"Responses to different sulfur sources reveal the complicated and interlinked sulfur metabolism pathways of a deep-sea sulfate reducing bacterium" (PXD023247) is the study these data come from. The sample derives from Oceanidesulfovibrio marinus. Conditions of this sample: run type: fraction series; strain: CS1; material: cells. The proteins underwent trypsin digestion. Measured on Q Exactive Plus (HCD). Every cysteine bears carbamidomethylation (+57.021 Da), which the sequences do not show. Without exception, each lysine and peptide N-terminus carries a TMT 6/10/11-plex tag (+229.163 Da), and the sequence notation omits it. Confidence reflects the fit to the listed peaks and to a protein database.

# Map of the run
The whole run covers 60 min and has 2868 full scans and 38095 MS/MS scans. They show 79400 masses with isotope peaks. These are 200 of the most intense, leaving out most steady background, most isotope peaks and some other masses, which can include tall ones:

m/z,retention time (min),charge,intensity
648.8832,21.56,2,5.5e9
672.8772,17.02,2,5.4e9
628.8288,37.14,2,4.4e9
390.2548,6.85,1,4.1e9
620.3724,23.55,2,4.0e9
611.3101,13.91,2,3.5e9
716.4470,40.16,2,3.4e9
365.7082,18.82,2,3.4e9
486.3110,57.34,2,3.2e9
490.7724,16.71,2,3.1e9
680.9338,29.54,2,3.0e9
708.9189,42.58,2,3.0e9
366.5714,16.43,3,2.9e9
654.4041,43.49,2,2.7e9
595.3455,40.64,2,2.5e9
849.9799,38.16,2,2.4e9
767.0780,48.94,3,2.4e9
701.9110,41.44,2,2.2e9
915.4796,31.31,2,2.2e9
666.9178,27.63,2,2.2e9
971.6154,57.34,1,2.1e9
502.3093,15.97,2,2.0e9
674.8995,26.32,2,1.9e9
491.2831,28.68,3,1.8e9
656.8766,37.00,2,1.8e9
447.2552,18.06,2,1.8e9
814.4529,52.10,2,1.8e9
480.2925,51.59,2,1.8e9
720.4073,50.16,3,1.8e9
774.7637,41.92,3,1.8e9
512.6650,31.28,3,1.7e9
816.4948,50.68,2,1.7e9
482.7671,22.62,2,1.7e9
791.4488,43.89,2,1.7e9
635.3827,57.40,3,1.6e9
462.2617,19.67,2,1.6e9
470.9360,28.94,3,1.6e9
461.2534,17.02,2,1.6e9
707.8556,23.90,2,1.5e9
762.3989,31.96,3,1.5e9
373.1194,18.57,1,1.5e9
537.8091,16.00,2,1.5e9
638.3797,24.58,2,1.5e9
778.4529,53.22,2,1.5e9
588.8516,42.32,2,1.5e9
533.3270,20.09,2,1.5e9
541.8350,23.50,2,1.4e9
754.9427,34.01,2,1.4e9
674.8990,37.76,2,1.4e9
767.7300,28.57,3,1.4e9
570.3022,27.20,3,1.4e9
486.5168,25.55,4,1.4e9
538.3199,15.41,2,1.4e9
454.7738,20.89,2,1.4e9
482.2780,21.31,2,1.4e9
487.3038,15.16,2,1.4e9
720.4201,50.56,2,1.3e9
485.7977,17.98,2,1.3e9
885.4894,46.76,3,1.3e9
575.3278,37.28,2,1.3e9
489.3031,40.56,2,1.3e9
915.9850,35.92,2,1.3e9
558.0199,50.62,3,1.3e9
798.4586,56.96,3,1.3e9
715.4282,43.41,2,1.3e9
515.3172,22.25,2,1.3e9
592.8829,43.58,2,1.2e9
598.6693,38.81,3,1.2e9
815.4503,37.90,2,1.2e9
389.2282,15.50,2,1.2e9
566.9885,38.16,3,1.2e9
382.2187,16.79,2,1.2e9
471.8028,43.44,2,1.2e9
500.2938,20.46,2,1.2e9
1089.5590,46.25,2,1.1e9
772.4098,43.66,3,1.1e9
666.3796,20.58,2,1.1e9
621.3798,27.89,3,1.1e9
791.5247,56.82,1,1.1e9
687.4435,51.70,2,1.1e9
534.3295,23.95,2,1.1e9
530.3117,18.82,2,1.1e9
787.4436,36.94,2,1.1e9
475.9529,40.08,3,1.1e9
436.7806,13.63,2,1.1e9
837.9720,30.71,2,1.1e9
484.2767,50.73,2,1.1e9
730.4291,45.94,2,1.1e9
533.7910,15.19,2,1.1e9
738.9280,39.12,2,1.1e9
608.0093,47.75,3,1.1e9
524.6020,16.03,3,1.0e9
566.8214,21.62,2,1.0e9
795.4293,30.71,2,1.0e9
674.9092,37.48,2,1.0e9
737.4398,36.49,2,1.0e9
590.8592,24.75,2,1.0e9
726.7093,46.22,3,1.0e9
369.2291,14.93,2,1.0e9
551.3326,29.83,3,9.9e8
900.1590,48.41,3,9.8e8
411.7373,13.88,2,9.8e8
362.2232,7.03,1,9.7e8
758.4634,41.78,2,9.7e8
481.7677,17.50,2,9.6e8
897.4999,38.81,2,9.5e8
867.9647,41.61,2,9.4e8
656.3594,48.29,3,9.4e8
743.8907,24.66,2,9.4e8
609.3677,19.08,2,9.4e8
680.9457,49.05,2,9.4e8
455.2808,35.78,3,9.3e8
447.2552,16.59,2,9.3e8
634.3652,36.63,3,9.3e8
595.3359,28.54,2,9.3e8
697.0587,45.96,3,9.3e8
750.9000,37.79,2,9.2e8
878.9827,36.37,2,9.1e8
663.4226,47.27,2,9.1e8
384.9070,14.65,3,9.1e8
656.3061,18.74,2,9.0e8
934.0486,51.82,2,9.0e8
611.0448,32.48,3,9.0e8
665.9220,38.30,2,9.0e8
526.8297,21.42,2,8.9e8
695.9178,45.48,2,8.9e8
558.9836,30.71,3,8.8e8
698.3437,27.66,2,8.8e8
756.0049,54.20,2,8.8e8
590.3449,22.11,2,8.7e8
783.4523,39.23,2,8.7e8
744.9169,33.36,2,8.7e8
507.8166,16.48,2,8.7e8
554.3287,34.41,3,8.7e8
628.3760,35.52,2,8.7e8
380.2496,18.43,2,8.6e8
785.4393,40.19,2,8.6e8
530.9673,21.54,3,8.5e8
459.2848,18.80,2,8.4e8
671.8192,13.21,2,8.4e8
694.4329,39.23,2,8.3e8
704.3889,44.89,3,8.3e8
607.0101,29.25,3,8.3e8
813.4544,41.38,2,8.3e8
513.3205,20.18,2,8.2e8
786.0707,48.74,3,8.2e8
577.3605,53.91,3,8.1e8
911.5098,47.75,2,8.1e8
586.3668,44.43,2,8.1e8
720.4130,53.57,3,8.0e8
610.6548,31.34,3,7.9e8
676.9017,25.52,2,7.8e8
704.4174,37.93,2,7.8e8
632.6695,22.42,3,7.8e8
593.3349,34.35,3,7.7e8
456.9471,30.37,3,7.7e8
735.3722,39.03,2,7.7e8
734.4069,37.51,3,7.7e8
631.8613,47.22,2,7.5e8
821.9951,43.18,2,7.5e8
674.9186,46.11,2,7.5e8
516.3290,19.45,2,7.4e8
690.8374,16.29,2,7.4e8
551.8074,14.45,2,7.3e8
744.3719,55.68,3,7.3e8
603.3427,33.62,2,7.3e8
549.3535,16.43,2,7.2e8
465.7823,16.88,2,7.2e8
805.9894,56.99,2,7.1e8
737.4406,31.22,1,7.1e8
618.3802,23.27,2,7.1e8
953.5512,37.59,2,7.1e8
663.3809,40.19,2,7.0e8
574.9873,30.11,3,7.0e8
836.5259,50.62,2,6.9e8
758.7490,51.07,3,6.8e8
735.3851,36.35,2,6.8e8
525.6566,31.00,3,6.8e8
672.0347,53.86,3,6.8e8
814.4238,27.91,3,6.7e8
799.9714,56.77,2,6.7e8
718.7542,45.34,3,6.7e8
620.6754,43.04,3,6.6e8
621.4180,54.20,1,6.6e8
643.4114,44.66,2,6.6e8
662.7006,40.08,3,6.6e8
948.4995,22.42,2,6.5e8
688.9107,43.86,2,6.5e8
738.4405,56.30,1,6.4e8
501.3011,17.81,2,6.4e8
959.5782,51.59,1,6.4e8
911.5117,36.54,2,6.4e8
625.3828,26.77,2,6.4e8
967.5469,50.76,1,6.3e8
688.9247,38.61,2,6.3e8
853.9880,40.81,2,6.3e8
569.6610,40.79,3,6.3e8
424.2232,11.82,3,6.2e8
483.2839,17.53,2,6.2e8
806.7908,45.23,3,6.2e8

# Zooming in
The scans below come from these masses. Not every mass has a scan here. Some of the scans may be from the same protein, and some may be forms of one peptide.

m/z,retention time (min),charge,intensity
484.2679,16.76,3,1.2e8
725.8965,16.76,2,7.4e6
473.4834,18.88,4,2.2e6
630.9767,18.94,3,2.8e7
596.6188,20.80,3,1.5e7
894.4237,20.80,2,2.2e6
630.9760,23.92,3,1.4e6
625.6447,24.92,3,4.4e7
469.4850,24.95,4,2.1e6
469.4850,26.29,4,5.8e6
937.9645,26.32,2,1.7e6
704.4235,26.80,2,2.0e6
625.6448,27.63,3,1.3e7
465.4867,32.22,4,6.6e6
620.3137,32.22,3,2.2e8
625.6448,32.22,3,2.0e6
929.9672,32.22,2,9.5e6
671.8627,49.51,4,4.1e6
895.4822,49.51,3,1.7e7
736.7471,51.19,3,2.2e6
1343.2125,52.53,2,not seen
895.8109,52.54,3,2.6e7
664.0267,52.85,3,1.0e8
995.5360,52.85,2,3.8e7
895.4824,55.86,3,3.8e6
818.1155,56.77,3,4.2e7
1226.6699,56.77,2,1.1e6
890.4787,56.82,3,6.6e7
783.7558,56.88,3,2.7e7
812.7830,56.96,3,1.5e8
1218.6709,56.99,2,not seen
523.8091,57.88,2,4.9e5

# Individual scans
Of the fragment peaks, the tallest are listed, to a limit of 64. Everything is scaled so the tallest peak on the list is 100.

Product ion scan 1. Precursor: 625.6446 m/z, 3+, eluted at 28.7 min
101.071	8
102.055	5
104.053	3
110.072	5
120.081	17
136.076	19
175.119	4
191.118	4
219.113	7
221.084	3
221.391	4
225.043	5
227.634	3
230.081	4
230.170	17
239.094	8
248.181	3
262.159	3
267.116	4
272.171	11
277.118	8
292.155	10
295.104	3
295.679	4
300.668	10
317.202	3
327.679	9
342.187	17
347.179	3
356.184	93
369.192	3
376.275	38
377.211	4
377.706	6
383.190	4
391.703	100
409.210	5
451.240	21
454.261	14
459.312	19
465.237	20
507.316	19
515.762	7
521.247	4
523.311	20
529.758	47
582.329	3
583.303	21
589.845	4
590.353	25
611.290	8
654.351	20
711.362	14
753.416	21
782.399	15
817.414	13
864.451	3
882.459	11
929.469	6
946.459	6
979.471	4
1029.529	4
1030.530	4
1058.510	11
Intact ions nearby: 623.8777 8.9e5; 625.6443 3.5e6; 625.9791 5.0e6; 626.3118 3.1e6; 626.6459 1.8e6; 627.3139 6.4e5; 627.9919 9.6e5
Call: SHEQAFEYMM(+15.99)K (60%); else SHEQAFEYM(+15.99)MK (40%)
From: Enolase (eno, A0A6P1ZJP1)
Interpreted peaks, taking the likeliest candidate: 101.071 immonium Q | 102.055 immonium E | 104.053 immonium M | 110.072 immonium H | 120.081 immonium F | 136.076 immonium Y | 191.118 int. AF-CO | 219.113 int. AF | 227.634 b2 2+ | 230.170 whole tag | 262.159 y2 2+ | 277.118 int. FE | 292.155 b3 2+ | 295.679 y3-CH4SO 2+ | 317.202 b1 | 327.679 y3 2+ | 347.179 b4-H2O 2+ | 356.184 b4 2+ | 376.275 y1 | 377.211 y4-CH4SO 2+ | 383.190 b5-NH3 2+ | 391.703 b5 2+ | 409.210 y4 2+ | 454.261 b2 | 459.312 y2-CH4SO | 465.237 b6 2+ | 521.247 b7-NH3 2+ | 523.311 y2 | 529.758 b7 2+ | 583.303 b3 | 590.353 y3-CH4SO | 611.290 b8 2+ | 654.351 y3 | 711.362 b4 | 753.416 y4-CH4SO | 782.399 b5 | 817.414 y4 | 882.459 y5-CH4SO | 929.469 b6 | 946.459 y5 | 1029.529 y6-CH4SO | 1030.530 y6-CH4SO 13C | 1058.510 b7

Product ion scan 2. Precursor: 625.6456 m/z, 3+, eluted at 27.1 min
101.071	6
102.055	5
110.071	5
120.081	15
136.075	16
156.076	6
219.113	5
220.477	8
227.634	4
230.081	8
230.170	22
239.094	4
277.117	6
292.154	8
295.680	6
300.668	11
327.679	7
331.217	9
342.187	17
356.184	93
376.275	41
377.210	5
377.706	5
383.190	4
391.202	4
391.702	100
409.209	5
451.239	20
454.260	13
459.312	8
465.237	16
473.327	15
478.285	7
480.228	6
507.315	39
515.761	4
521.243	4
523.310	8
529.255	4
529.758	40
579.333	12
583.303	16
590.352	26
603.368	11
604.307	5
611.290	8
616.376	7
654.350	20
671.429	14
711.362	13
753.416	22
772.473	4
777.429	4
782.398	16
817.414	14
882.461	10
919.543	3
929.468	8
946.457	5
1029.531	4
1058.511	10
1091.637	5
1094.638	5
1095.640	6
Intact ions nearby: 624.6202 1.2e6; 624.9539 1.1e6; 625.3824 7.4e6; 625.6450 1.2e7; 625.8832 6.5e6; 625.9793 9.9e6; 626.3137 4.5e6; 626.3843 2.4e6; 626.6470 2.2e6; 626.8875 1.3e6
Call: SHEQAFEYM(+15.99)MK (80%); else SHEQAFEYMM(+15.99)K (20%)
From: Enolase (eno, A0A6P1ZJP1)
Interpreted peaks, taking the likeliest candidate: 101.071 immonium Q | 102.055 immonium E | 110.071 immonium H | 120.081 immonium F | 136.075 immonium Y | 219.113 int. AF | 227.634 b2 2+ | 230.170 whole tag | 277.117 int. FE | 292.154 b3 2+ | 295.680 y3-CH4SO 2+ | 327.679 y3 2+ | 356.184 b4 2+ | 376.275 y1 | 377.210 y4-CH4SO 2+ | 383.190 b5-NH3 2+ | 391.702 b5 2+ | 409.209 y4 2+ | 454.260 b2 | 465.237 b6 2+ | 507.315 y2 | 521.243 b7-NH3 2+ | 529.758 b7 2+ | 583.303 b3 | 590.352 y3-CH4SO | 604.307 precursor-CH4SO 3+ | 611.290 b8 2+ | 654.350 y3 | 711.362 b4 | 753.416 y4-CH4SO | 782.398 b5 | 817.414 y4 | 882.461 y5-CH4SO | 929.468 b6 | 946.457 y5 | 1029.531 y6-CH4SO | 1058.511 b7
Likely co-fragmented peptide: TFTPTPK, 2+, precursor 625.38. Ions: 473.327 y2 | 478.285 b2 | 579.333 b3 | 671.429 y4 | 772.473 y5 | 777.429 b5 | 919.543 y6

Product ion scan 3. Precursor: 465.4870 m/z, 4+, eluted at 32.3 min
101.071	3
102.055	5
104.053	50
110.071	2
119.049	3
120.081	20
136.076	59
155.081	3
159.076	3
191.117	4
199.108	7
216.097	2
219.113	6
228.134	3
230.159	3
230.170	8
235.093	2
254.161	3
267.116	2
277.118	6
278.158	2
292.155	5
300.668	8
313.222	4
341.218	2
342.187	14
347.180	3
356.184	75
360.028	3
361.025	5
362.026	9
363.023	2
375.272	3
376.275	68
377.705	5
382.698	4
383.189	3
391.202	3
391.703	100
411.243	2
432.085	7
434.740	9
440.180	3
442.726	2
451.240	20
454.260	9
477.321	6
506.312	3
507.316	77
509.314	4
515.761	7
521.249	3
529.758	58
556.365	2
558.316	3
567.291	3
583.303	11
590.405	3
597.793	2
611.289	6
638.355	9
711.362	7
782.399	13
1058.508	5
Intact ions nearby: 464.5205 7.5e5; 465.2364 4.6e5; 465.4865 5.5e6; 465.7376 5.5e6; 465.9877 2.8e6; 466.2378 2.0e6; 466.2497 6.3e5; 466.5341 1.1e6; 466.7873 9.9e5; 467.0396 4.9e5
Call: SHEQAFEYMMK (99%)
From: Enolase (eno, A0A6P1ZJP1)
Interpreted peaks: 101.071 immonium Q | 102.055 immonium E | 104.053 immonium M | 110.071 immonium H | 120.081 immonium F | 136.076 immonium Y | 191.117 int. AF-CO | 219.113 int. AF | 230.170 whole tag | 254.161 y2 2+ | 277.118 int. FE | 292.155 b3 2+ | 347.180 b4-H2O 2+ | 356.184 b4 2+ | 376.275 y1 | 382.698 b5-H2O 2+ | 383.189 b5-NH3 2+ | 391.703 b5 2+ | 440.180 int. FEY | 454.260 b2 | 507.316 y2 | 521.249 b7-NH3 2+ | 529.758 b7 2+ | 583.303 b3 | 611.289 b8 2+ | 638.355 y3 | 711.362 b4 | 782.399 b5 | 1058.508 b7

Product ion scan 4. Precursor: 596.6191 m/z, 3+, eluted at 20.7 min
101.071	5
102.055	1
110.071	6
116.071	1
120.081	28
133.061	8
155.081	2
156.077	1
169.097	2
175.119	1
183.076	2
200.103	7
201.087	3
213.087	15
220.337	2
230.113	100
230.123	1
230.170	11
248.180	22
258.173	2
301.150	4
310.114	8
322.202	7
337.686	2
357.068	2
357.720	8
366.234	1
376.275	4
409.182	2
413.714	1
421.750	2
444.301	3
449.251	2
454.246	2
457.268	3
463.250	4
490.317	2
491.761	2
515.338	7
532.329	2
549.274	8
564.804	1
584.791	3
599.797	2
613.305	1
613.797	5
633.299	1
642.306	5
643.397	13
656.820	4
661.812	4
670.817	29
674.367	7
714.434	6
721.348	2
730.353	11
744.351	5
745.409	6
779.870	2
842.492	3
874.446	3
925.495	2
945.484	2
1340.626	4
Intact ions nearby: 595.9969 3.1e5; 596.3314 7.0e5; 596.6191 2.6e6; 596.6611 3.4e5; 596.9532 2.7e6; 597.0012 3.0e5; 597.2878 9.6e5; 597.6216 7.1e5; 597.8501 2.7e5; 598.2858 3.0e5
Call: DGHVTSVGDEGGFAPN (99%)
From: Enolase (eno, A0A6P1ZJP1)
Interpreted peaks: 102.055 immonium E | 110.071 immonium H | 120.081 immonium F | 133.061 y1 | 169.097 int. AP | 213.087 y2-NH3 | 230.113 y2 | 230.170 whole tag | 301.150 y3 | 413.714 b6 2+ | 454.246 b7-H2O 2+ | 463.250 b7 2+ | 491.761 b8 2+ | 549.274 b9 2+ | 613.797 b10 2+ | 633.299 b11-H2O 2+ | 642.306 b11 2+ | 661.812 b12-H2O 2+ | 670.817 b12 2+ | 744.351 b13 2+ | 779.870 b14 2+ | 925.495 b7 | 1340.626 b12

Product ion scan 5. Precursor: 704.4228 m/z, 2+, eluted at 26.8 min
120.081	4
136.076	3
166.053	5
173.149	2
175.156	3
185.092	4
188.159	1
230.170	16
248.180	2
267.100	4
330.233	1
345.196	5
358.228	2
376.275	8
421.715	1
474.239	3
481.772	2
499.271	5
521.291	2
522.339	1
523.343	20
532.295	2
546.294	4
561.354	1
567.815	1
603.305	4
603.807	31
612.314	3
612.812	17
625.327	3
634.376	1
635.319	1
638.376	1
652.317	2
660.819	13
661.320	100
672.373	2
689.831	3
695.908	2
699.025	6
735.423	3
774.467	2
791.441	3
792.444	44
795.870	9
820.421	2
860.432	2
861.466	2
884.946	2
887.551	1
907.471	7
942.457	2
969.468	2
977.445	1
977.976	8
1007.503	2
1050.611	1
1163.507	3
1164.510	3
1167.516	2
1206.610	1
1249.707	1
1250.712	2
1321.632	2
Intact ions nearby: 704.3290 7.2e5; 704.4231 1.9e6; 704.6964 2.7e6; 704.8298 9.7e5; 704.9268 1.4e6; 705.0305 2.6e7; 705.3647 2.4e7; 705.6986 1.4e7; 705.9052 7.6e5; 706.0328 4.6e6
Call: QYLGGVNAK (60%); else anything else (40%)
From: Enolase (eno, A0A6P1ZJP1), if the peptide is right
Interpreted peaks: 136.076 immonium Y | 230.170 whole tag | 330.233 a1 | 358.228 b1 | 376.275 y1 | 521.291 b2 | 561.354 y3 | 634.376 b3 | 695.908 precursor-NH3 2+ | 774.467 y6 | 887.551 y7 | 1050.611 y8

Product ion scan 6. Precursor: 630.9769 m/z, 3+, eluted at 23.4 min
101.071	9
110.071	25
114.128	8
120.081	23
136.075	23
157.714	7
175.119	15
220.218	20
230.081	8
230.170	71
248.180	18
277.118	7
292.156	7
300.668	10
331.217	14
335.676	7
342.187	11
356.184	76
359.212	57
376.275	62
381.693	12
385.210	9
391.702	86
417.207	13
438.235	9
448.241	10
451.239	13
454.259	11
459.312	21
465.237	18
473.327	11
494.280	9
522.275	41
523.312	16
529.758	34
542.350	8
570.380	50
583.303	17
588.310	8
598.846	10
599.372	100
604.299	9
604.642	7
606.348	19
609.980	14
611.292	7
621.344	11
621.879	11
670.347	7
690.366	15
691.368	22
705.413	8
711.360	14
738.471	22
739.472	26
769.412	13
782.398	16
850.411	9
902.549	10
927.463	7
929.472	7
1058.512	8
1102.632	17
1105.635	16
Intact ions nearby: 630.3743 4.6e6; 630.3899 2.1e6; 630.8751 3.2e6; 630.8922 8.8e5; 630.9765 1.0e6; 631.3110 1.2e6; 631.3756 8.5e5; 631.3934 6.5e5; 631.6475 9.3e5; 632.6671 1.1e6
Relative to scan 3, this peptide measures about 31.99 Da heavier. The peaks in common include that scan's b4, b4 2+, b5, b5 2+, b7, b7 2+, b8 2+ and y1. Moved by the same mass: that scan's y3 to 670.347.
Call: SHEQAFEYM(+15.99)M(+15.99)K (99%)
From: Enolase (eno, A0A6P1ZJP1)
Interpreted peaks: 101.071 immonium Q | 110.071 immonium H | 120.081 immonium F | 136.075 immonium Y | 230.170 whole tag | 292.156 b3 2+ | 335.676 y3 2+ | 356.184 b4 2+ | 376.275 y1 | 385.210 y4-CH4SO 2+ | 391.702 b5 2+ | 417.207 y4 2+ | 454.259 b2 | 459.312 y2-CH4SO | 465.237 b6 2+ | 523.312 y2 | 529.758 b7 2+ | 583.303 b3 | 606.348 y3-CH4SO | 611.292 b8 2+ | 670.347 y3 | 711.360 b4 | 769.412 y4-CH4SO | 782.398 b5 | 929.472 b6 | 1058.512 b7

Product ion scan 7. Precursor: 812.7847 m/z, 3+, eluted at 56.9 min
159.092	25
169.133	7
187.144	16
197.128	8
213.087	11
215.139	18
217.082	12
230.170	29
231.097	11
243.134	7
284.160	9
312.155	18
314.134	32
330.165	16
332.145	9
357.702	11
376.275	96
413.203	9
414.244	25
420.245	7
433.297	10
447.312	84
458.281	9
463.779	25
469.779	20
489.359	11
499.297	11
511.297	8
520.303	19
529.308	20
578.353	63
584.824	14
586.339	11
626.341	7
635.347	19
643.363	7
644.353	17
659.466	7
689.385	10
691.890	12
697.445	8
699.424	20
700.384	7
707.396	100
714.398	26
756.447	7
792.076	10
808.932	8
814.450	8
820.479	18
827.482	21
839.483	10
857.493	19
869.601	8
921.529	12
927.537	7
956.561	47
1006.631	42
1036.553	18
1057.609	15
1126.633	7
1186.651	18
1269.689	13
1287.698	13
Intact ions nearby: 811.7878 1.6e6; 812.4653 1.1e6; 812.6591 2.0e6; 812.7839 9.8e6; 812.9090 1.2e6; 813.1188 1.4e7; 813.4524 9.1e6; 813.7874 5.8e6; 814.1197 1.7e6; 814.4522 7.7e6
Call: LN(+0.98)QIGTVTETLDTIEMAK (95%)
From: Enolase (eno, A0A6P1ZJP1)
Interpreted peaks: 187.144 int. TL-CO | 197.128 int. TL-H2O | 213.087 int. TE-H2O | 215.139 int. TL | 217.082 int. DT | 230.170 whole tag | 231.097 int. TE | 243.134 int. IE | 312.155 int. VTE-H2O | 314.134 int. TET-H2O | 330.165 int. VTE | 332.145 int. TET | 376.275 y1 | 447.312 y2 | 458.281 b2 | 578.353 y3 | 586.339 b3 | 689.385 y4-H2O | 699.424 b4 | 707.396 y4 | 756.447 b5 | 820.479 y5 | 839.483 b6-H2O | 857.493 b6 | 921.529 y6 | 956.561 b7 | 1036.553 y7 | 1057.609 b8 | 1186.651 b9 | 1269.689 b10-H2O | 1287.698 b10

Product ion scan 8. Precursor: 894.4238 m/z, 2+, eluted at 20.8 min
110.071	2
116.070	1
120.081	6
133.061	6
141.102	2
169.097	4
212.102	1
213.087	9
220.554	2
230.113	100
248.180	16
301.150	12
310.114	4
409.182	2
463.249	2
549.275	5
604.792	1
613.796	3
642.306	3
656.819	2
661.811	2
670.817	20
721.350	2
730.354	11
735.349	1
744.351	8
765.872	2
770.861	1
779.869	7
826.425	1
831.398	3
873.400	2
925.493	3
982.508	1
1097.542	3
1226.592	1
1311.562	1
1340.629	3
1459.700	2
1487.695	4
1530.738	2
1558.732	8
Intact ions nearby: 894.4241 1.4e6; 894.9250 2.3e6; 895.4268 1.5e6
The same neutral mass as scan 4, at another charge and at about the same time. Recurring here: scan 4's b11 2+, b12, b12 2+, b13 2+, b14 2+, y1, y2 and y3.
Call: DGHVTSVGDEGGFAPN (99%)
From: Enolase (eno, A0A6P1ZJP1)
Interpreted peaks: 110.071 immonium H | 120.081 immonium F | 133.061 y1 | 141.102 int. AP-CO | 169.097 int. AP | 212.102 y2-H2O | 213.087 y2-NH3 | 230.113 y2 | 301.150 y3 | 549.275 b9 2+ | 604.792 b10-H2O 2+ | 613.796 b10 2+ | 642.306 b11 2+ | 661.811 b12-H2O 2+ | 670.817 b12 2+ | 735.349 b13-H2O 2+ | 744.351 b13 2+ | 770.861 b14-H2O 2+ | 779.869 b14 2+ | 826.425 b6 | 925.493 b7 | 982.508 b8 | 1097.542 b9 | 1226.592 b10 | 1340.629 b12 | 1459.700 a13 | 1487.695 b13 | 1530.738 a14 | 1558.732 b14

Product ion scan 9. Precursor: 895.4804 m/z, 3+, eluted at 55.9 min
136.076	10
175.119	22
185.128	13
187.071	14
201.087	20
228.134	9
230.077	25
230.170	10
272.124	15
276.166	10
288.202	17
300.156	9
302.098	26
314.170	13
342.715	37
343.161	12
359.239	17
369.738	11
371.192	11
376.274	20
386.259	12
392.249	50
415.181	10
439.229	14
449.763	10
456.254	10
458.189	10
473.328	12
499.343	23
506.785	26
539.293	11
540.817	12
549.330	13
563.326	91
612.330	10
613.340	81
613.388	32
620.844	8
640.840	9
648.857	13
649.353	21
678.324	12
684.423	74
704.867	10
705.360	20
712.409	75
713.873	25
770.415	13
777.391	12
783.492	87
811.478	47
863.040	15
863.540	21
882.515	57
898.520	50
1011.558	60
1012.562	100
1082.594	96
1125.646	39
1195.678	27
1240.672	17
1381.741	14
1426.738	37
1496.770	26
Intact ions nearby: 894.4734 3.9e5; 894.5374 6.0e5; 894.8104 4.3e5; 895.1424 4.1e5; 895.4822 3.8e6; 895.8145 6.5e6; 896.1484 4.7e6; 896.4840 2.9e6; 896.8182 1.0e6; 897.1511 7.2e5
Call: GVLNAVDNINGEIAEAVVGM(+15.99)NAIR (90%)
From: Enolase (eno, A0A6P1ZJP1)
Interpreted peaks: 175.119 y1 | 230.170 whole tag | 272.124 int. AEA | 288.202 y2 | 300.156 int. GEI | 314.170 int. EIA | 343.161 int. DNI | 359.239 y3 | 371.192 int. GEIA | 386.259 b2 | 456.254 y4-NH3 | 499.343 b3 | 613.340 y6-CH4SO | 613.388 b4 | 684.423 b5 | 712.409 y7-CH4SO | 783.492 b6 | 811.478 y8-CH4SO | 882.515 y9-CH4SO | 898.520 b7 | 1011.558 y10-CH4SO | 1012.562 b8 | 1082.594 y11-CH4SO | 1125.646 b9 | 1195.678 y12-CH4SO | 1381.741 y14-CH4SO

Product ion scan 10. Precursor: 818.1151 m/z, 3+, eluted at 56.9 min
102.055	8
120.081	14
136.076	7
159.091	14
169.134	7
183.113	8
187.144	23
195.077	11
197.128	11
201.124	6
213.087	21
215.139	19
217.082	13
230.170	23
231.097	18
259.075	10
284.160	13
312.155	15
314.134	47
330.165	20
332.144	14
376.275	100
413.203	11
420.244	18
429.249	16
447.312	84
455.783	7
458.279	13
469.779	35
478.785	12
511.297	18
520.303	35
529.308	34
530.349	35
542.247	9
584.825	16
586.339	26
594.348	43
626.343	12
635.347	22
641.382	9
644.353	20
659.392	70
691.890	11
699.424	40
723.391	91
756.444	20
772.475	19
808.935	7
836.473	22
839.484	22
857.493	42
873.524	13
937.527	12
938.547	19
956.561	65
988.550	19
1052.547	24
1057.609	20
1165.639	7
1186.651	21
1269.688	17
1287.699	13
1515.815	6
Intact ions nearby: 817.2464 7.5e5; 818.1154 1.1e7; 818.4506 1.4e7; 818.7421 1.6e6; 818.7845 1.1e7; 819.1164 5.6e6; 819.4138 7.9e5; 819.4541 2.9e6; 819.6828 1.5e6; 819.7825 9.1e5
Relative to scan 7, the neutral mass is about 15.99 Da heavier. The peaks in common include scan 7's b5, b6, b7, b8, b9, b10, y1 and y2. Moved by the same mass: that scan's y3 to 594.348, y4 to 723.391, y5 to 836.473, y6 to 937.527, y7 to 1052.547.
Call: LN(+0.98)QIGTVTETLDTIEM(+15.99)AK (95%)
From: Enolase (eno, A0A6P1ZJP1)
Interpreted peaks: 102.055 immonium E | 183.113 int. TV-H2O | 187.144 int. TL-CO | 197.128 int. TL-H2O | 201.124 int. TV | 213.087 int. TE-H2O | 215.139 int. TL | 217.082 int. DT | 230.170 whole tag | 231.097 int. TE | 312.155 int. VTE-H2O | 314.134 int. TET-H2O | 330.165 int. VTE | 332.144 int. TET | 376.275 y1 | 447.312 y2 | 458.279 b2 | 530.349 y3-CH4SO | 586.339 b3 | 594.348 y3 | 659.392 y4-CH4SO | 699.424 b4 | 723.391 y4 | 756.444 b5 | 772.475 y5-CH4SO | 836.473 y5 | 839.484 b6-H2O | 857.493 b6 | 873.524 y6-CH4SO | 937.527 y6 | 938.547 b7-H2O | 956.561 b7 | 988.550 y7-CH4SO | 1052.547 y7 | 1057.609 b8 | 1165.639 y8 | 1186.651 b9 | 1269.688 b10-H2O | 1287.699 b10 | 1515.815 b12

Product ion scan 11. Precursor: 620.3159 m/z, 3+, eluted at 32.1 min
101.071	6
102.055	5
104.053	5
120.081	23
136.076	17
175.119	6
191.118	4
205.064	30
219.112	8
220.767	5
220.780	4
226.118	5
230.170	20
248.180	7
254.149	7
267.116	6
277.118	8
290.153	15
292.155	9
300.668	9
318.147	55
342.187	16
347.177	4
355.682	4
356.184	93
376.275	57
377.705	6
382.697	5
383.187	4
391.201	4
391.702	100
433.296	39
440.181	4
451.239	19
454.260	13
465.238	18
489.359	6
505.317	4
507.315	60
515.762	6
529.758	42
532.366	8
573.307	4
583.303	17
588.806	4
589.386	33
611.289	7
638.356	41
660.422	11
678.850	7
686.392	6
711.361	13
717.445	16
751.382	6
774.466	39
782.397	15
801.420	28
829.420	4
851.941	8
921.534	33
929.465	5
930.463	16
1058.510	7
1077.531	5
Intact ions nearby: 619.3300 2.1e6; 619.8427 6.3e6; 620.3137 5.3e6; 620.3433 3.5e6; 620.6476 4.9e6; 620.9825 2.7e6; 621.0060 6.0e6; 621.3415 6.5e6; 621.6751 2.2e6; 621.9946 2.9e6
Same neutral mass as scan 3, at another charge and at about the same time. Shared peaks include scan 3's b5, b5 2+, b7, b7 2+, b8 2+, y1, y2 and y3.
Call: SHEQAFEYMMK (99%)
From: Enolase (eno, A0A6P1ZJP1)
Interpreted peaks: 101.071 immonium Q | 102.055 immonium E | 104.053 immonium M | 120.081 immonium F | 136.076 immonium Y | 191.118 int. AF-CO | 219.112 int. AF | 230.170 whole tag | 277.118 int. FE | 292.155 b3 2+ | 347.177 b4-H2O 2+ | 356.184 b4 2+ | 376.275 y1 | 382.697 b5-H2O 2+ | 383.187 b5-NH3 2+ | 391.702 b5 2+ | 440.181 int. FEY | 454.260 b2 | 465.238 b6 2+ | 507.315 y2 | 529.758 b7 2+ | 583.303 b3 | 611.289 b8 2+ | 638.356 y3 | 711.361 b4 | 782.397 b5 | 801.420 y4 | 929.465 b6 | 930.463 y5 | 1058.510 b7 | 1077.531 y6

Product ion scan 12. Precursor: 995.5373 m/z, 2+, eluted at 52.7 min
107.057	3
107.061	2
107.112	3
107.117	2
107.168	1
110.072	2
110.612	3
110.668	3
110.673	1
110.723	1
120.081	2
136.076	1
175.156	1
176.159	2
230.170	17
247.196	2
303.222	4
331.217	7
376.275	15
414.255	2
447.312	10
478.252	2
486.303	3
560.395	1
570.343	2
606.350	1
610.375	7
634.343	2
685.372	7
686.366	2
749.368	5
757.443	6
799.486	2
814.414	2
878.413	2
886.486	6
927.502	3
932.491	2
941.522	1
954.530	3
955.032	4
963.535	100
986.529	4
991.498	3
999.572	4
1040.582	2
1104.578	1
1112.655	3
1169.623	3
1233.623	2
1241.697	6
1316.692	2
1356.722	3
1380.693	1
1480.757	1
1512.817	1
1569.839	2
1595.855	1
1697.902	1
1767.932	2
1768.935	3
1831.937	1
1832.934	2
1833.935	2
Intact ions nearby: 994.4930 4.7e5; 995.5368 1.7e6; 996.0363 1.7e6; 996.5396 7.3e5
Call: TM(+15.99)GVDELIEFYAK (99%)
From: Enolase (eno, A0A6P1ZJP1)
Interpreted peaks: 120.081 immonium F | 136.076 immonium Y | 230.170 whole tag | 303.222 a1 | 331.217 b1 | 376.275 y1 | 414.255 b2-CH4SO | 447.312 y2 | 478.252 b2 | 570.343 b4-CH4SO | 606.350 a4 | 610.375 y3 | 634.343 b4 | 685.372 b5-CH4SO | 749.368 b5 | 757.443 y4 | 814.414 b6-CH4SO | 878.413 b6 | 886.486 y5 | 927.502 b7-CH4SO | 963.535 precursor-CH4SO 2+ | 986.529 precursor-H2O 2+ | 991.498 b7 | 999.572 y6 | 1040.582 b8-CH4SO | 1104.578 b8 | 1112.655 y7 | 1169.623 b9-CH4SO | 1233.623 b9 | 1241.697 y8 | 1316.692 b10-CH4SO | 1356.722 y9 | 1380.693 b10 | 1512.817 y11 | 1595.855 y12-CH4SO

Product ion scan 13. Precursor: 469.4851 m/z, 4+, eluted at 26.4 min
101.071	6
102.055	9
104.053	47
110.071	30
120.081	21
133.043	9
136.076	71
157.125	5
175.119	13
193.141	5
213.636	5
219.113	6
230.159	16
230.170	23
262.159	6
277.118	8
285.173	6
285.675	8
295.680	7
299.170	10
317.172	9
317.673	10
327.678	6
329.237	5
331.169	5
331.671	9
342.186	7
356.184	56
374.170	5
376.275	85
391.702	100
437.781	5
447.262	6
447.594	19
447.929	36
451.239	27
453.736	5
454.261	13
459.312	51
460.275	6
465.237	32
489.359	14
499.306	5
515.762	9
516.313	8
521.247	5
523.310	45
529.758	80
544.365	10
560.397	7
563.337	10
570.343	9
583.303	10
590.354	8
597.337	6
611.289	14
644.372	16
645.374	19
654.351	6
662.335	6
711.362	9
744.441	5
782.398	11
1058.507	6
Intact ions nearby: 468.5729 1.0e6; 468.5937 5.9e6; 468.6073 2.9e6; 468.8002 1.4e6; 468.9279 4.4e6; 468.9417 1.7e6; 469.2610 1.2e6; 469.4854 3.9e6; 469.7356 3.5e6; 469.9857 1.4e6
Compared with scan 6, the neutral mass is about 16.00 Da lighter. Shared peaks include scan 6's b5, b5 2+, b6 2+, b7, b7 2+, b8 2+, y1 and y2. Moved by the same mass, divided by the ion's charge: scan 6's y3 to 654.351, y3 2+ to 327.678.
Call: SHEQAFEYMM(+15.99)K (99%)
From: Enolase (eno, A0A6P1ZJP1)
Interpreted peaks: 101.071 immonium Q | 102.055 immonium E | 104.053 immonium M | 110.071 immonium H | 120.081 immonium F | 136.076 immonium Y | 219.113 int. AF | 230.159 y2-CH4SO 2+ | 230.170 whole tag | 262.159 y2 2+ | 277.118 int. FE | 295.680 y3-CH4SO 2+ | 327.678 y3 2+ | 356.184 b4 2+ | 376.275 y1 | 391.702 b5 2+ | 454.261 b2 | 459.312 y2-CH4SO | 465.237 b6 2+ | 521.247 b7-NH3 2+ | 523.310 y2 | 529.758 b7 2+ | 583.303 b3 | 590.354 y3-CH4SO | 611.289 b8 2+ | 654.351 y3 | 711.362 b4 | 782.398 b5 | 1058.507 b7

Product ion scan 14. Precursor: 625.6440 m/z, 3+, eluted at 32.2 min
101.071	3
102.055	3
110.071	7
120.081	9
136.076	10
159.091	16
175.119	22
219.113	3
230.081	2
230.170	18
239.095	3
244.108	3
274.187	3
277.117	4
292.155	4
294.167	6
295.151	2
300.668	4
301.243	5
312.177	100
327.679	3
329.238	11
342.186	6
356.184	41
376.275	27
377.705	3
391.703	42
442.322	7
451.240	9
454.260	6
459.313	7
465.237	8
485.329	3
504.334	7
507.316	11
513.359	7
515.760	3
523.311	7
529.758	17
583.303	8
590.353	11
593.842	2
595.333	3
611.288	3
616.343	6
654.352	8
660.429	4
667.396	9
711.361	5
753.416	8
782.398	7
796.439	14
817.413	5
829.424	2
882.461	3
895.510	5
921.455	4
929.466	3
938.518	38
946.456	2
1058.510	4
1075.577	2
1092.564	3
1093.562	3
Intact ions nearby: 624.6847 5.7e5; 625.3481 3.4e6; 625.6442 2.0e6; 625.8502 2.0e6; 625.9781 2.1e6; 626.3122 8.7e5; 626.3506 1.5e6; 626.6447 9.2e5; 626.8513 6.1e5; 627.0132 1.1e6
Same neutral mass as scan 13, in a different charge state, but 6 min later. A modification may sit on another residue here, which would move the fragments between the two sites. The peaks in common include that scan's b5 2+, b6 2+, b7, b7 2+, b8 2+, y1, y3 and y3 2+.
Call: SHEQAFEYM(+15.99)MK (55%); else SHEQAFEYMM(+15.99)K (45%)
From: Enolase (eno, A0A6P1ZJP1)
Interpreted peaks, taking the likeliest candidate: 101.071 immonium Q | 102.055 immonium E | 110.071 immonium H | 120.081 immonium F | 136.076 immonium Y | 230.170 whole tag | 292.155 b3 2+ | 327.679 y3 2+ | 356.184 b4 2+ | 376.275 y1 | 391.703 b5 2+ | 454.260 b2 | 465.237 b6 2+ | 507.316 y2 | 529.758 b7 2+ | 583.303 b3 | 590.353 y3-CH4SO | 611.288 b8 2+ | 654.352 y3 | 711.361 b4 | 753.416 y4-CH4SO | 782.398 b5 | 817.413 y4 | 882.461 y5-CH4SO | 929.466 b6 | 946.456 y5 | 1058.510 b7
Likely co-fragmented peptide: VLAFYDHR, 2+, precursor 625.35. Ions: 175.119 y1 | 312.177 y2 | 442.322 b2 | 513.359 b3 | 660.429 b4 | 921.455 y7 | 938.518 b6 | 1075.577 b7

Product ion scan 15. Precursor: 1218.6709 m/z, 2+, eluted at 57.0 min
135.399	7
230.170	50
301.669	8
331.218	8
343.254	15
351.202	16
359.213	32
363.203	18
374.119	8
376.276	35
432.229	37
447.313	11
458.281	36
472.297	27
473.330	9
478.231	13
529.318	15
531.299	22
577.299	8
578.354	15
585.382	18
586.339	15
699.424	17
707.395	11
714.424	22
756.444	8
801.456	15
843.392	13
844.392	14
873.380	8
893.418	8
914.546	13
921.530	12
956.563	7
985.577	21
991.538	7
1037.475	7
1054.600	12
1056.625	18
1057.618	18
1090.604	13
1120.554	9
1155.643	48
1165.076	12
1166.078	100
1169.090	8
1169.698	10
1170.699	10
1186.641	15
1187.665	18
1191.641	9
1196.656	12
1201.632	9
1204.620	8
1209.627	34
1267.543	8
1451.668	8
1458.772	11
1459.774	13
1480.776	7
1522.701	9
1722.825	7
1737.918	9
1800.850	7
The same neutral mass as scan 7, at another charge and at about the same time. Recurring here: scan 7's b7, b8, b9, y1, y2, y3, y4 and y6.
Call: LN(+0.98)QIGTVTETLDTIEMAK (99%)
From: Enolase (eno, A0A6P1ZJP1)
Interpreted peaks: 230.170 whole tag | 343.254 b1 | 376.276 y1 | 447.313 y2 | 458.281 b2 | 578.354 y3 | 586.339 b3 | 699.424 b4 | 707.395 y4 | 756.444 b5 | 921.530 y6 | 956.563 b7 | 1057.618 b8 | 1186.641 b9 | 1480.776 y11 | 1737.918 y14

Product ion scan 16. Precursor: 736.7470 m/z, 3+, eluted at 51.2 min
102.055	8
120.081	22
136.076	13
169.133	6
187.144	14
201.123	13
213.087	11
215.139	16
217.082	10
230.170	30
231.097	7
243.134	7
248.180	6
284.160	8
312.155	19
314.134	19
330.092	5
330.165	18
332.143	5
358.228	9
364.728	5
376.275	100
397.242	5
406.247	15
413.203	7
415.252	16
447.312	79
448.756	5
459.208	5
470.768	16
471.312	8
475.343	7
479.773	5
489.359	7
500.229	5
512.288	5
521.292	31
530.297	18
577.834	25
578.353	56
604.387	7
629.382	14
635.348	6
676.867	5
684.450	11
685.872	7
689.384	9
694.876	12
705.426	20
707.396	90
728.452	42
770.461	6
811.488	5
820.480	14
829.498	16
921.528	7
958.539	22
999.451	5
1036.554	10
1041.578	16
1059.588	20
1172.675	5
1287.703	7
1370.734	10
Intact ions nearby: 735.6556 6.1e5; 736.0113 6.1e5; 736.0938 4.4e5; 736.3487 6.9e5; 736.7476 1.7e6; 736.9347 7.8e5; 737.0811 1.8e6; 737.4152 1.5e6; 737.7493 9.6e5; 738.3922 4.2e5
Compared with scan 15, this peptide measures about 228.11 Da lighter. Recurring here: scan 15's y1, y2, y3, y4 and y6. Moved by the same mass: scan 15's b3 to 358.228 (b1 here), b4 to 471.312 (b2 here), b7 to 728.452 (b5 here), b8 to 829.498 (b6 here), b9 to 958.539 (b7 here).
Call: QIGTVTETLDTIEMAK (99%)
From: Enolase (eno, A0A6P1ZJP1)
Interpreted peaks: 102.055 immonium E | 187.144 int. TL-CO | 201.123 int. TV | 213.087 int. TE-H2O | 215.139 int. TL | 217.082 int. DT | 230.170 whole tag | 231.097 int. TE | 243.134 int. IE | 312.155 int. VTE-H2O | 314.134 int. TET-H2O | 330.165 int. VTE | 332.143 int. TET | 358.228 b1 | 376.275 y1 | 447.312 y2 | 459.208 int. ETLD | 471.312 b2 | 578.353 y3 | 629.382 b4 | 689.384 y4-H2O | 707.396 y4 | 728.452 b5 | 811.488 b6-H2O | 820.480 y5 | 829.498 b6 | 921.528 y6 | 958.539 b7 | 1036.554 y7 | 1041.578 b8-H2O | 1059.588 b8 | 1172.675 b9 | 1287.703 b10 | 1370.734 b11-H2O

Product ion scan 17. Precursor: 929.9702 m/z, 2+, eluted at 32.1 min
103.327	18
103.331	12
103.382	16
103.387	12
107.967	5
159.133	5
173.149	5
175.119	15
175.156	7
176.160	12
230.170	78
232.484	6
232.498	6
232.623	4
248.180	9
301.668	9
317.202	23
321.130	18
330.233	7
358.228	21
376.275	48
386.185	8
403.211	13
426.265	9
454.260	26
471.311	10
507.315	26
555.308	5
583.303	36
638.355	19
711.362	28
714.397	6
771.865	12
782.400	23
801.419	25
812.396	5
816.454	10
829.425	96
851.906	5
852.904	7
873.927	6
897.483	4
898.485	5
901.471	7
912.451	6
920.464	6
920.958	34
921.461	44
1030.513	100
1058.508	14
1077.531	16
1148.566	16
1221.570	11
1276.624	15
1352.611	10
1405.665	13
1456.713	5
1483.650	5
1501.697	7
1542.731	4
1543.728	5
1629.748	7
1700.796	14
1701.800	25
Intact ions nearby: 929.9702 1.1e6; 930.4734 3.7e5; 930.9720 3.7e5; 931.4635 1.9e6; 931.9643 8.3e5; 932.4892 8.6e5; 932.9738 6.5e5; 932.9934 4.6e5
Same neutral mass as scan 11, at another charge and at about the same time. The peaks in common include that scan's b4, b5, b7, y1, y2, y3, y4 and y6.
Call: SHEQAFEYMMK (99%)
From: Enolase (eno, A0A6P1ZJP1)
Interpreted peaks: 230.170 whole tag | 317.202 b1 | 376.275 y1 | 426.265 a2 | 454.260 b2 | 507.315 y2 | 555.308 a3 | 583.303 b3 | 638.355 y3 | 711.362 b4 | 771.865 y10 2+ | 782.400 b5 | 801.419 y4 | 920.958 precursor-H2O 2+ | 921.461 precursor-H2O 2+ 13C | 1030.513 a7 | 1058.508 b7 | 1077.531 y6 | 1148.566 y7 | 1221.570 b8 | 1276.624 y8 | 1352.611 b9 | 1405.665 y9 | 1483.650 b10 | 1542.731 y10 | 1543.728 y10 13C

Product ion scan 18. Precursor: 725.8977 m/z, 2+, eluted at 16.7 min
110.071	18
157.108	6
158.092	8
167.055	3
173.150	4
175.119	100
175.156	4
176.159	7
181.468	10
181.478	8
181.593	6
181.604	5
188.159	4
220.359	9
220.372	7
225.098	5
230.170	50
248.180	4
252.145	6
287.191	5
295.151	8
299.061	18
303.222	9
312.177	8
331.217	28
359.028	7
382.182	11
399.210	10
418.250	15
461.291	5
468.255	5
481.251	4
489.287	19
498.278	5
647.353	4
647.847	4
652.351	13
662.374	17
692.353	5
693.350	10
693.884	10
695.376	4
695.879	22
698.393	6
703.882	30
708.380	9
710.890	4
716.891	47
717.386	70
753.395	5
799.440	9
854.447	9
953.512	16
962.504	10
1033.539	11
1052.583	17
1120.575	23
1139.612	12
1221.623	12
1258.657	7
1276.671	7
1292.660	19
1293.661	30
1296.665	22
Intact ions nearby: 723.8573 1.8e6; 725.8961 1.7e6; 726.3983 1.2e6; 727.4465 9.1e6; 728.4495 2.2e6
Call: TSAYTTVVSHR (99%)
From: Enolase (eno, A0A6P1ZJP1)
Interpreted peaks: 110.071 immonium H | 157.108 y1-H2O | 158.092 y1-NH3 | 175.119 y1 | 225.098 int. SH | 230.170 whole tag | 295.151 y2-NH3 | 303.222 a1 | 312.177 y2 | 331.217 b1 | 382.182 y3-NH3 | 399.210 y3 | 418.250 b2 | 461.291 a3 | 481.251 y4-NH3 | 489.287 b3 | 498.278 y4 | 652.351 b4 | 698.393 y6 | 716.891 precursor-H2O 2+ | 717.386 precursor-NH3 2+ | 753.395 b5 | 799.440 y7 | 854.447 b6 | 953.512 b7 | 962.504 y8 | 1033.539 y9 | 1052.583 b8 | 1120.575 y10 | 1139.612 b9 | 1258.657 b10-H2O | 1276.671 b10

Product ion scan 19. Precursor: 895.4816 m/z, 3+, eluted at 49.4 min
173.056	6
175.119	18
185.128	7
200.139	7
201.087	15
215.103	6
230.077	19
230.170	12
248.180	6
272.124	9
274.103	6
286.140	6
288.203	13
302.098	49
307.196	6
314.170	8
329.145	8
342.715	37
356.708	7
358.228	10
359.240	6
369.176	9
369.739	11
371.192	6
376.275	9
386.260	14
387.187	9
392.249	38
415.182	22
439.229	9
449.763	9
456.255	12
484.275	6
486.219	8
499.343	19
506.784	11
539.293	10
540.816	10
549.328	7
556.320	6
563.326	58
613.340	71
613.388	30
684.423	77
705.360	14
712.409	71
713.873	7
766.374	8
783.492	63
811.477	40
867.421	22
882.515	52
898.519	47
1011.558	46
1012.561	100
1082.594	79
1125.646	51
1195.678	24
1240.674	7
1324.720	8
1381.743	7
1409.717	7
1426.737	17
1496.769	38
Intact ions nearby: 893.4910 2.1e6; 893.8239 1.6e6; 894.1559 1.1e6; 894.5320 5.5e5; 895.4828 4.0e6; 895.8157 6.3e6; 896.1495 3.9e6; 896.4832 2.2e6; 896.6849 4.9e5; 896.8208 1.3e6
The same precursor as scan 9, but 6 min earlier. The peaks in common include scan 9's b5, b6, b7, b8, b9, y1, y2 and y3.
Call: GVLNAVDNINGEIAEAVVGM(+15.99)NAIR (90%)
From: Enolase (eno, A0A6P1ZJP1)
Interpreted peaks: 175.119 y1 | 230.170 whole tag | 272.124 int. AEA | 286.140 int. AVD | 288.203 y2 | 314.170 int. EIA | 329.145 int. VDN | 359.240 y3 | 371.192 int. GEIA | 386.260 b2 | 456.255 y4-NH3 | 499.343 b3 | 556.320 y5-CH4SO | 613.340 y6-CH4SO | 613.388 b4 | 684.423 b5 | 712.409 y7-CH4SO | 783.492 b6 | 811.477 y8-CH4SO | 882.515 y9-CH4SO | 898.519 b7 | 1011.558 y10-CH4SO | 1012.561 b8 | 1082.594 y11-CH4SO | 1125.646 b9 | 1195.678 y12-CH4SO | 1324.720 y13-CH4SO | 1381.743 y14-CH4SO

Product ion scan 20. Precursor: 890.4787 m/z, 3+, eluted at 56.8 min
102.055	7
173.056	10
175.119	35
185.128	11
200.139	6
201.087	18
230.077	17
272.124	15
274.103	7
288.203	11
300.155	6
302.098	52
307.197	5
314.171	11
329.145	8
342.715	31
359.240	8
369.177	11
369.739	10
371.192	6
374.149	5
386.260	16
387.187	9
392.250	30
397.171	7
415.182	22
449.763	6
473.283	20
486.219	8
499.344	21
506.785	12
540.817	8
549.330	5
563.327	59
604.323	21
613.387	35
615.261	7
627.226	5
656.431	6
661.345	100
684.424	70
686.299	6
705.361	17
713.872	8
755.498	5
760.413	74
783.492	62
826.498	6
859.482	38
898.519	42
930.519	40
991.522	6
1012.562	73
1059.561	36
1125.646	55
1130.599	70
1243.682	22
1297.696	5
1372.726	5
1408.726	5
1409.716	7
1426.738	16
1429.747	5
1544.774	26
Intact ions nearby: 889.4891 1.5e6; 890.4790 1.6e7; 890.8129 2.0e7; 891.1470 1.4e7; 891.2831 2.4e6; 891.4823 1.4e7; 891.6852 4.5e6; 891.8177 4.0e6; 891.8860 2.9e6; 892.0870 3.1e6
Against scan 9, this peptide measures about 15.01 Da lighter. Shared peaks include scan 9's b5, b6, b7, b8, b9, y1, y2 and y3.
Call: GVLNAVDNIN(+0.98)GEIAEAVVGMNAIR (98%)
From: Enolase (eno, A0A6P1ZJP1)
Interpreted peaks: 102.055 immonium E | 173.056 int. N(+0.98)G | 175.119 y1 | 185.128 int. IA | 201.087 int. AE | 230.077 int. DN | 272.124 int. AEA | 288.203 y2 | 300.155 int. GEI | 302.098 int. N(+0.98)GE | 314.171 int. EIA | 329.145 int. VDN | 359.240 y3 | 371.192 int. GEIA | 374.149 int. GMNA | 386.260 b2 | 415.182 int. IN(+0.98)GE | 473.283 y4 | 499.344 b3 | 604.323 y5 | 613.387 b4 | 656.431 a5 | 661.345 y6 | 684.424 b5 | 755.498 a6 | 760.413 y7 | 783.492 b6 | 859.482 y8 | 898.519 b7 | 930.519 y9 | 1012.562 b8 | 1059.561 y10 | 1125.646 b9 | 1130.599 y11 | 1243.682 y12 | 1297.696 b11 | 1372.726 y13 | 1408.726 b12-H2O | 1409.716 b12-NH3 | 1426.738 b12 | 1429.747 y14 | 1544.774 y15

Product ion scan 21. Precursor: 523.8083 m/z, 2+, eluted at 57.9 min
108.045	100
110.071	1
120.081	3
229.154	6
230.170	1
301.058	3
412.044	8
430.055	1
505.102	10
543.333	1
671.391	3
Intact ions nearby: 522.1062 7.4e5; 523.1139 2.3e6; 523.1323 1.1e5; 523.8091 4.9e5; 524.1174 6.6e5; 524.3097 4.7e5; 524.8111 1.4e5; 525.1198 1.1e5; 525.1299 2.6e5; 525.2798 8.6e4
Call: LAEQFPL (70%); else anything else (30%)
From: Enolase (eno, A0A6P1ZJP1), if the peptide is right
Interpreted peaks: 120.081 immonium F | 229.154 y2 | 230.170 whole tag | 543.333 b3 | 671.391 b4

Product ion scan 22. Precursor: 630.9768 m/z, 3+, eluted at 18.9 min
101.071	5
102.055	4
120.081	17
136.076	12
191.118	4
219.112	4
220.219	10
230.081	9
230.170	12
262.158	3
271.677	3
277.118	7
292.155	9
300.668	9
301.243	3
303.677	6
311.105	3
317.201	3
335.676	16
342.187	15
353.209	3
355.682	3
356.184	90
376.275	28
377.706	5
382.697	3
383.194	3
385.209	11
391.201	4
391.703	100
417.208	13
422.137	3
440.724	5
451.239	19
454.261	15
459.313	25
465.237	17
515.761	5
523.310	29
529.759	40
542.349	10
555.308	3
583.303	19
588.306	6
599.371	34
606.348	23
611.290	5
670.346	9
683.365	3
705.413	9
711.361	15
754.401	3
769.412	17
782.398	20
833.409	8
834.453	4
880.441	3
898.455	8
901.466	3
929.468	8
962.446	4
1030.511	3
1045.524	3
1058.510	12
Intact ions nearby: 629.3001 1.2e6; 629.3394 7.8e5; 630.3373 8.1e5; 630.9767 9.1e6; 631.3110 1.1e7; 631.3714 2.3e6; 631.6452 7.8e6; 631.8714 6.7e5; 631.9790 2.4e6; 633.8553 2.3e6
Same precursor as scan 6, but 5 min earlier. Recurring here: that scan's b7, b7 2+, b8 2+, y1, y2, y3, y3 2+ and y4 2+.
Call: SHEQAFEYM(+15.99)M(+15.99)K (99%)
From: Enolase (eno, A0A6P1ZJP1)
Interpreted peaks: 101.071 immonium Q | 102.055 immonium E | 120.081 immonium F | 136.076 immonium Y | 191.118 int. AF-CO | 219.112 int. AF | 230.170 whole tag | 262.158 y2 2+ | 277.118 int. FE | 292.155 b3 2+ | 303.677 y3-CH4SO 2+ | 311.105 int. YM(+15.99) | 317.201 b1 | 335.676 y3 2+ | 356.184 b4 2+ | 376.275 y1 | 382.697 b5-H2O 2+ | 385.209 y4-CH4SO 2+ | 391.703 b5 2+ | 417.208 y4 2+ | 454.261 b2 | 459.313 y2-CH4SO | 465.237 b6 2+ | 523.310 y2 | 529.759 b7 2+ | 555.308 a3 | 583.303 b3 | 606.348 y3-CH4SO | 611.290 b8 2+ | 670.346 y3 | 683.365 a4 | 711.361 b4 | 754.401 a5 | 769.412 y4-CH4SO | 782.398 b5 | 833.409 y4 | 898.455 y5-CH4SO | 901.466 a6 | 929.468 b6 | 962.446 y5 | 1030.511 a7 | 1045.524 y6-CH4SO | 1058.510 b7

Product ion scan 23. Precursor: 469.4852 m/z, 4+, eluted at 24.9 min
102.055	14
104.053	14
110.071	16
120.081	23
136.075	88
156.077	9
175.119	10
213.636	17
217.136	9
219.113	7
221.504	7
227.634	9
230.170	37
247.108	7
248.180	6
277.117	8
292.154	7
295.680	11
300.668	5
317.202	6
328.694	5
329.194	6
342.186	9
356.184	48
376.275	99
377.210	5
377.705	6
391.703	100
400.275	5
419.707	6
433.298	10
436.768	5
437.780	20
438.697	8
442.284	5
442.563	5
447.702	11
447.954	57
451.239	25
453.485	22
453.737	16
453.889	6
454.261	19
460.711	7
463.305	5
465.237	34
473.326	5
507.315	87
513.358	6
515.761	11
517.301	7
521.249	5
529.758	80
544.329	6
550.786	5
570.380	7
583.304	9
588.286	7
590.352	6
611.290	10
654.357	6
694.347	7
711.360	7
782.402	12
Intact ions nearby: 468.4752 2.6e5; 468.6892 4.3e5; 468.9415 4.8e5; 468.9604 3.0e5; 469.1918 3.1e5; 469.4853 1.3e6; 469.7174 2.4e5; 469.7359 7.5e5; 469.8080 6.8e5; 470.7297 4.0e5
The same precursor as scan 13. A modification may sit on another residue here, which would move the fragments between the two sites. Shared peaks include that scan's b4, b4 2+, b5, b5 2+, b6 2+, b7 2+, b8 2+ and y1.
Call: SHEQAFEYM(+15.99)MK (98%)
From: Enolase (eno, A0A6P1ZJP1)
Interpreted peaks: 102.055 immonium E | 104.053 immonium M | 110.071 immonium H | 120.081 immonium F | 136.075 immonium Y | 219.113 int. AF | 227.634 b2 2+ | 230.170 whole tag | 277.117 int. FE | 292.154 b3 2+ | 317.202 b1 | 356.184 b4 2+ | 376.275 y1 | 391.703 b5 2+ | 453.485 precursor-CH4SO 4+ | 453.737 precursor-CH4SO 4+ 13C | 454.261 b2 | 465.237 b6 2+ | 507.315 y2 | 521.249 b7-NH3 2+ | 529.758 b7 2+ | 583.304 b3 | 590.352 y3-CH4SO | 611.290 b8 2+ | 711.360 b4 | 782.402 b5

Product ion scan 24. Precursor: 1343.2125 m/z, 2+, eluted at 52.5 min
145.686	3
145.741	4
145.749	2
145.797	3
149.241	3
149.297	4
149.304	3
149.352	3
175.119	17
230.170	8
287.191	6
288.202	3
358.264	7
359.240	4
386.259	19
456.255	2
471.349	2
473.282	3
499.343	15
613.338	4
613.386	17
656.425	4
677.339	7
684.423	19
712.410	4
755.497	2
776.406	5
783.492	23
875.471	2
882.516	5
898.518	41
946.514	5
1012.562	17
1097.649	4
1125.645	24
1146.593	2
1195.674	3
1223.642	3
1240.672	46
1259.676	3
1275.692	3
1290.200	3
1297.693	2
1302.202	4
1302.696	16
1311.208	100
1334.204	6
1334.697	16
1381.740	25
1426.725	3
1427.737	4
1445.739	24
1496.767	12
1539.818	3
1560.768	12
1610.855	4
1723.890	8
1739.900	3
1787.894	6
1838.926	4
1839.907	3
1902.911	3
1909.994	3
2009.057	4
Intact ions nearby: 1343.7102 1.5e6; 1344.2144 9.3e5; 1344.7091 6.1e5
Compared with scan 19, the neutral mass is about 0.99 Da heavier. The peaks in common include scan 19's b5, b6, b7, b8, b9, y1, y2 and y3.
Call: GVLNAVDNIN(+0.98)GEIAEAVVGM(+15.99)NAIR (99%)
From: Enolase (eno, A0A6P1ZJP1)
Interpreted peaks: 175.119 y1 | 230.170 whole tag | 287.191 b1 | 288.202 y2 | 358.264 a2 | 359.240 y3 | 386.259 b2 | 456.255 y4-NH3 | 471.349 a3 | 473.282 y4 | 499.343 b3 | 613.338 y6-CH4SO | 613.386 b4 | 656.425 a5 | 677.339 y6 | 684.423 b5 | 712.410 y7-CH4SO | 755.497 a6 | 776.406 y7 | 783.492 b6 | 875.471 y8 | 882.516 y9-CH4SO | 898.518 b7 | 946.514 y9 | 1012.562 b8 | 1097.649 a9 | 1125.645 b9 | 1146.593 y11 | 1195.674 y12-CH4SO | 1223.642 b10-NH3 | 1240.672 b10 | 1259.676 y12 | 1297.693 b11 | 1311.208 precursor-CH4SO 2+ | 1334.204 precursor-H2O 2+ | 1334.697 precursor-NH3 2+ | 1381.740 y14-CH4SO | 1426.725 b12 | 1427.737 y14-H2O | 1445.739 y14 | 1496.767 y15-CH4SO | 1539.818 b13 | 1560.768 y15 | 1610.855 b14 | 1723.890 y17-CH4SO | 1739.900 b15 | 1787.894 y17 | 1838.926 y18-CH4SO | 1902.911 y18 | 1909.994 b17 | 2009.057 b18

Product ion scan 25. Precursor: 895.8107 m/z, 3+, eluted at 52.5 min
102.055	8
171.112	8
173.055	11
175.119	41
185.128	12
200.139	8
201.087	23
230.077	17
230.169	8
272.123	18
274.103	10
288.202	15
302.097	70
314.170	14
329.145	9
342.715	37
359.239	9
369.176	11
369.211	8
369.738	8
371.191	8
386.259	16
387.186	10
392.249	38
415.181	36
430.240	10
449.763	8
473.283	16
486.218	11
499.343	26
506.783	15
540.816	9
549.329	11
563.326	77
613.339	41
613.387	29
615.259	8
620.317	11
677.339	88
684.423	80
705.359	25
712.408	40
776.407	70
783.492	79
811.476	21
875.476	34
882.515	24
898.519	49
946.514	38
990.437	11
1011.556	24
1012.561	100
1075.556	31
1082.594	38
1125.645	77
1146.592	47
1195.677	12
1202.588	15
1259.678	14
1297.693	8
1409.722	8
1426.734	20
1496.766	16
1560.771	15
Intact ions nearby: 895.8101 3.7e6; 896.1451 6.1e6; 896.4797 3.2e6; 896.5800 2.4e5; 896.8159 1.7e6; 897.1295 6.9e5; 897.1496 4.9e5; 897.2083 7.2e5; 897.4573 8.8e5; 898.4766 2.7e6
Same neutral mass as scan 24, in a different charge state and at about the same time. Shared peaks include that scan's y4, y6, y7, y8, y9, y11, y12 and y15.
Call: GVLNAVDNIN(+0.98)GEIAEAVVGM(+15.99)NAIR (95%)
From: Enolase (eno, A0A6P1ZJP1)
Interpreted peaks: 102.055 immonium E | 171.112 int. AV | 173.055 int. N(+0.98)G | 175.119 y1 | 185.128 int. IA | 201.087 int. AE | 230.077 int. DN | 230.169 whole tag | 272.123 int. AEA | 288.202 y2 | 302.097 int. N(+0.98)GE | 314.170 int. EIA | 329.145 int. VDN | 359.239 y3 | 371.191 int. GEIA | 386.259 b2 | 415.181 int. IN(+0.98)GE | 473.283 y4 | 499.343 b3 | 613.339 y6-CH4SO | 613.387 b4 | 620.317 y5 | 677.339 y6 | 684.423 b5 | 712.408 y7-CH4SO | 776.407 y7 | 783.492 b6 | 811.476 y8-CH4SO | 875.476 y8 | 882.515 y9-CH4SO | 898.519 b7 | 946.514 y9 | 1011.556 y10-CH4SO | 1012.561 b8 | 1075.556 y10 | 1082.594 y11-CH4SO | 1125.645 b9 | 1146.592 y11 | 1195.677 y12-CH4SO | 1259.678 y12 | 1297.693 b11 | 1426.734 b12 | 1496.766 y15-CH4SO | 1560.771 y15

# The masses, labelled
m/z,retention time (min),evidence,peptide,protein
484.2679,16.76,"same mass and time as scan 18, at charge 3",TSAYTTVVSHR,eno
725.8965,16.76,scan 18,TSAYTTVVSHR,eno
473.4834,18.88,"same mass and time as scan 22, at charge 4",SHEQAFEYM(+15.99)M(+15.99)K,eno
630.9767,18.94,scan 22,SHEQAFEYM(+15.99)M(+15.99)K,eno
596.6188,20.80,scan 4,DGHVTSVGDEGGFAPN,eno
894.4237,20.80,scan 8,DGHVTSVGDEGGFAPN,eno
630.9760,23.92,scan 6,SHEQAFEYM(+15.99)M(+15.99)K,eno
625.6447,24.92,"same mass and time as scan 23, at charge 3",SHEQAFEYM(+15.99)MK,eno
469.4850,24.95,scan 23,SHEQAFEYM(+15.99)MK,eno
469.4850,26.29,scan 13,SHEQAFEYMM(+15.99)K,eno
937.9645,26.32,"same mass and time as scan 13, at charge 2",SHEQAFEYMM(+15.99)K,eno
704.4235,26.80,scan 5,QYLGGVNAK (uncertain),"eno, if the peptide is right"
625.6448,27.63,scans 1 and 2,SHEQAFEYM(+15.99)MK (site uncertain),eno
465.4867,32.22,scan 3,SHEQAFEYMMK,eno
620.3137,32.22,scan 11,SHEQAFEYMMK,eno
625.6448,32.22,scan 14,SHEQAFEYM(+15.99)MK (site uncertain),eno
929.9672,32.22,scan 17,SHEQAFEYMMK,eno
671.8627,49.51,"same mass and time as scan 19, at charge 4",GVLNAVDNINGEIAEAVVGM(+15.99)NAIR,eno
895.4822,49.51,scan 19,GVLNAVDNINGEIAEAVVGM(+15.99)NAIR,eno
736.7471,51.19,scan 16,QIGTVTETLDTIEMAK,eno
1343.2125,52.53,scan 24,GVLNAVDNIN(+0.98)GEIAEAVVGM(+15.99)NAIR,eno
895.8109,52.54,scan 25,GVLNAVDNIN(+0.98)GEIAEAVVGM(+15.99)NAIR,eno
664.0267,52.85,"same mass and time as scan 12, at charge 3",TM(+15.99)GVDELIEFYAK,eno
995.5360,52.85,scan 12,TM(+15.99)GVDELIEFYAK,eno
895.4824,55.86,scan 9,GVLNAVDNINGEIAEAVVGM(+15.99)NAIR,eno
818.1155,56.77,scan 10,LN(+0.98)QIGTVTETLDTIEM(+15.99)AK,eno
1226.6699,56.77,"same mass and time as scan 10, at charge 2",LN(+0.98)QIGTVTETLDTIEM(+15.99)AK,eno
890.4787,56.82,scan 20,GVLNAVDNIN(+0.98)GEIAEAVVGMNAIR,eno
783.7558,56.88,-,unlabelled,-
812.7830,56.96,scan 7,LN(+0.98)QIGTVTETLDTIEMAK,eno
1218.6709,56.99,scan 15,LN(+0.98)QIGTVTETLDTIEMAK,eno
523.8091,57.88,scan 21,LAEQFPL (uncertain),"eno, if the peptide is right"

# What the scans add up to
- Scans 1, 2, 3, 4, 6, 7, 8, 9, 10, 11, 12, 13, 14, 15, 16, 17, 18, 19, 20, 22, 23, 24 and 25: 7 peptides of Enolase (eno, A0A6P1ZJP1). These scans cover residues 63-86, 196-211, 214-224, 262-274 and 338-366 of its 436 residues. Scans 5 and 21 may belong here too.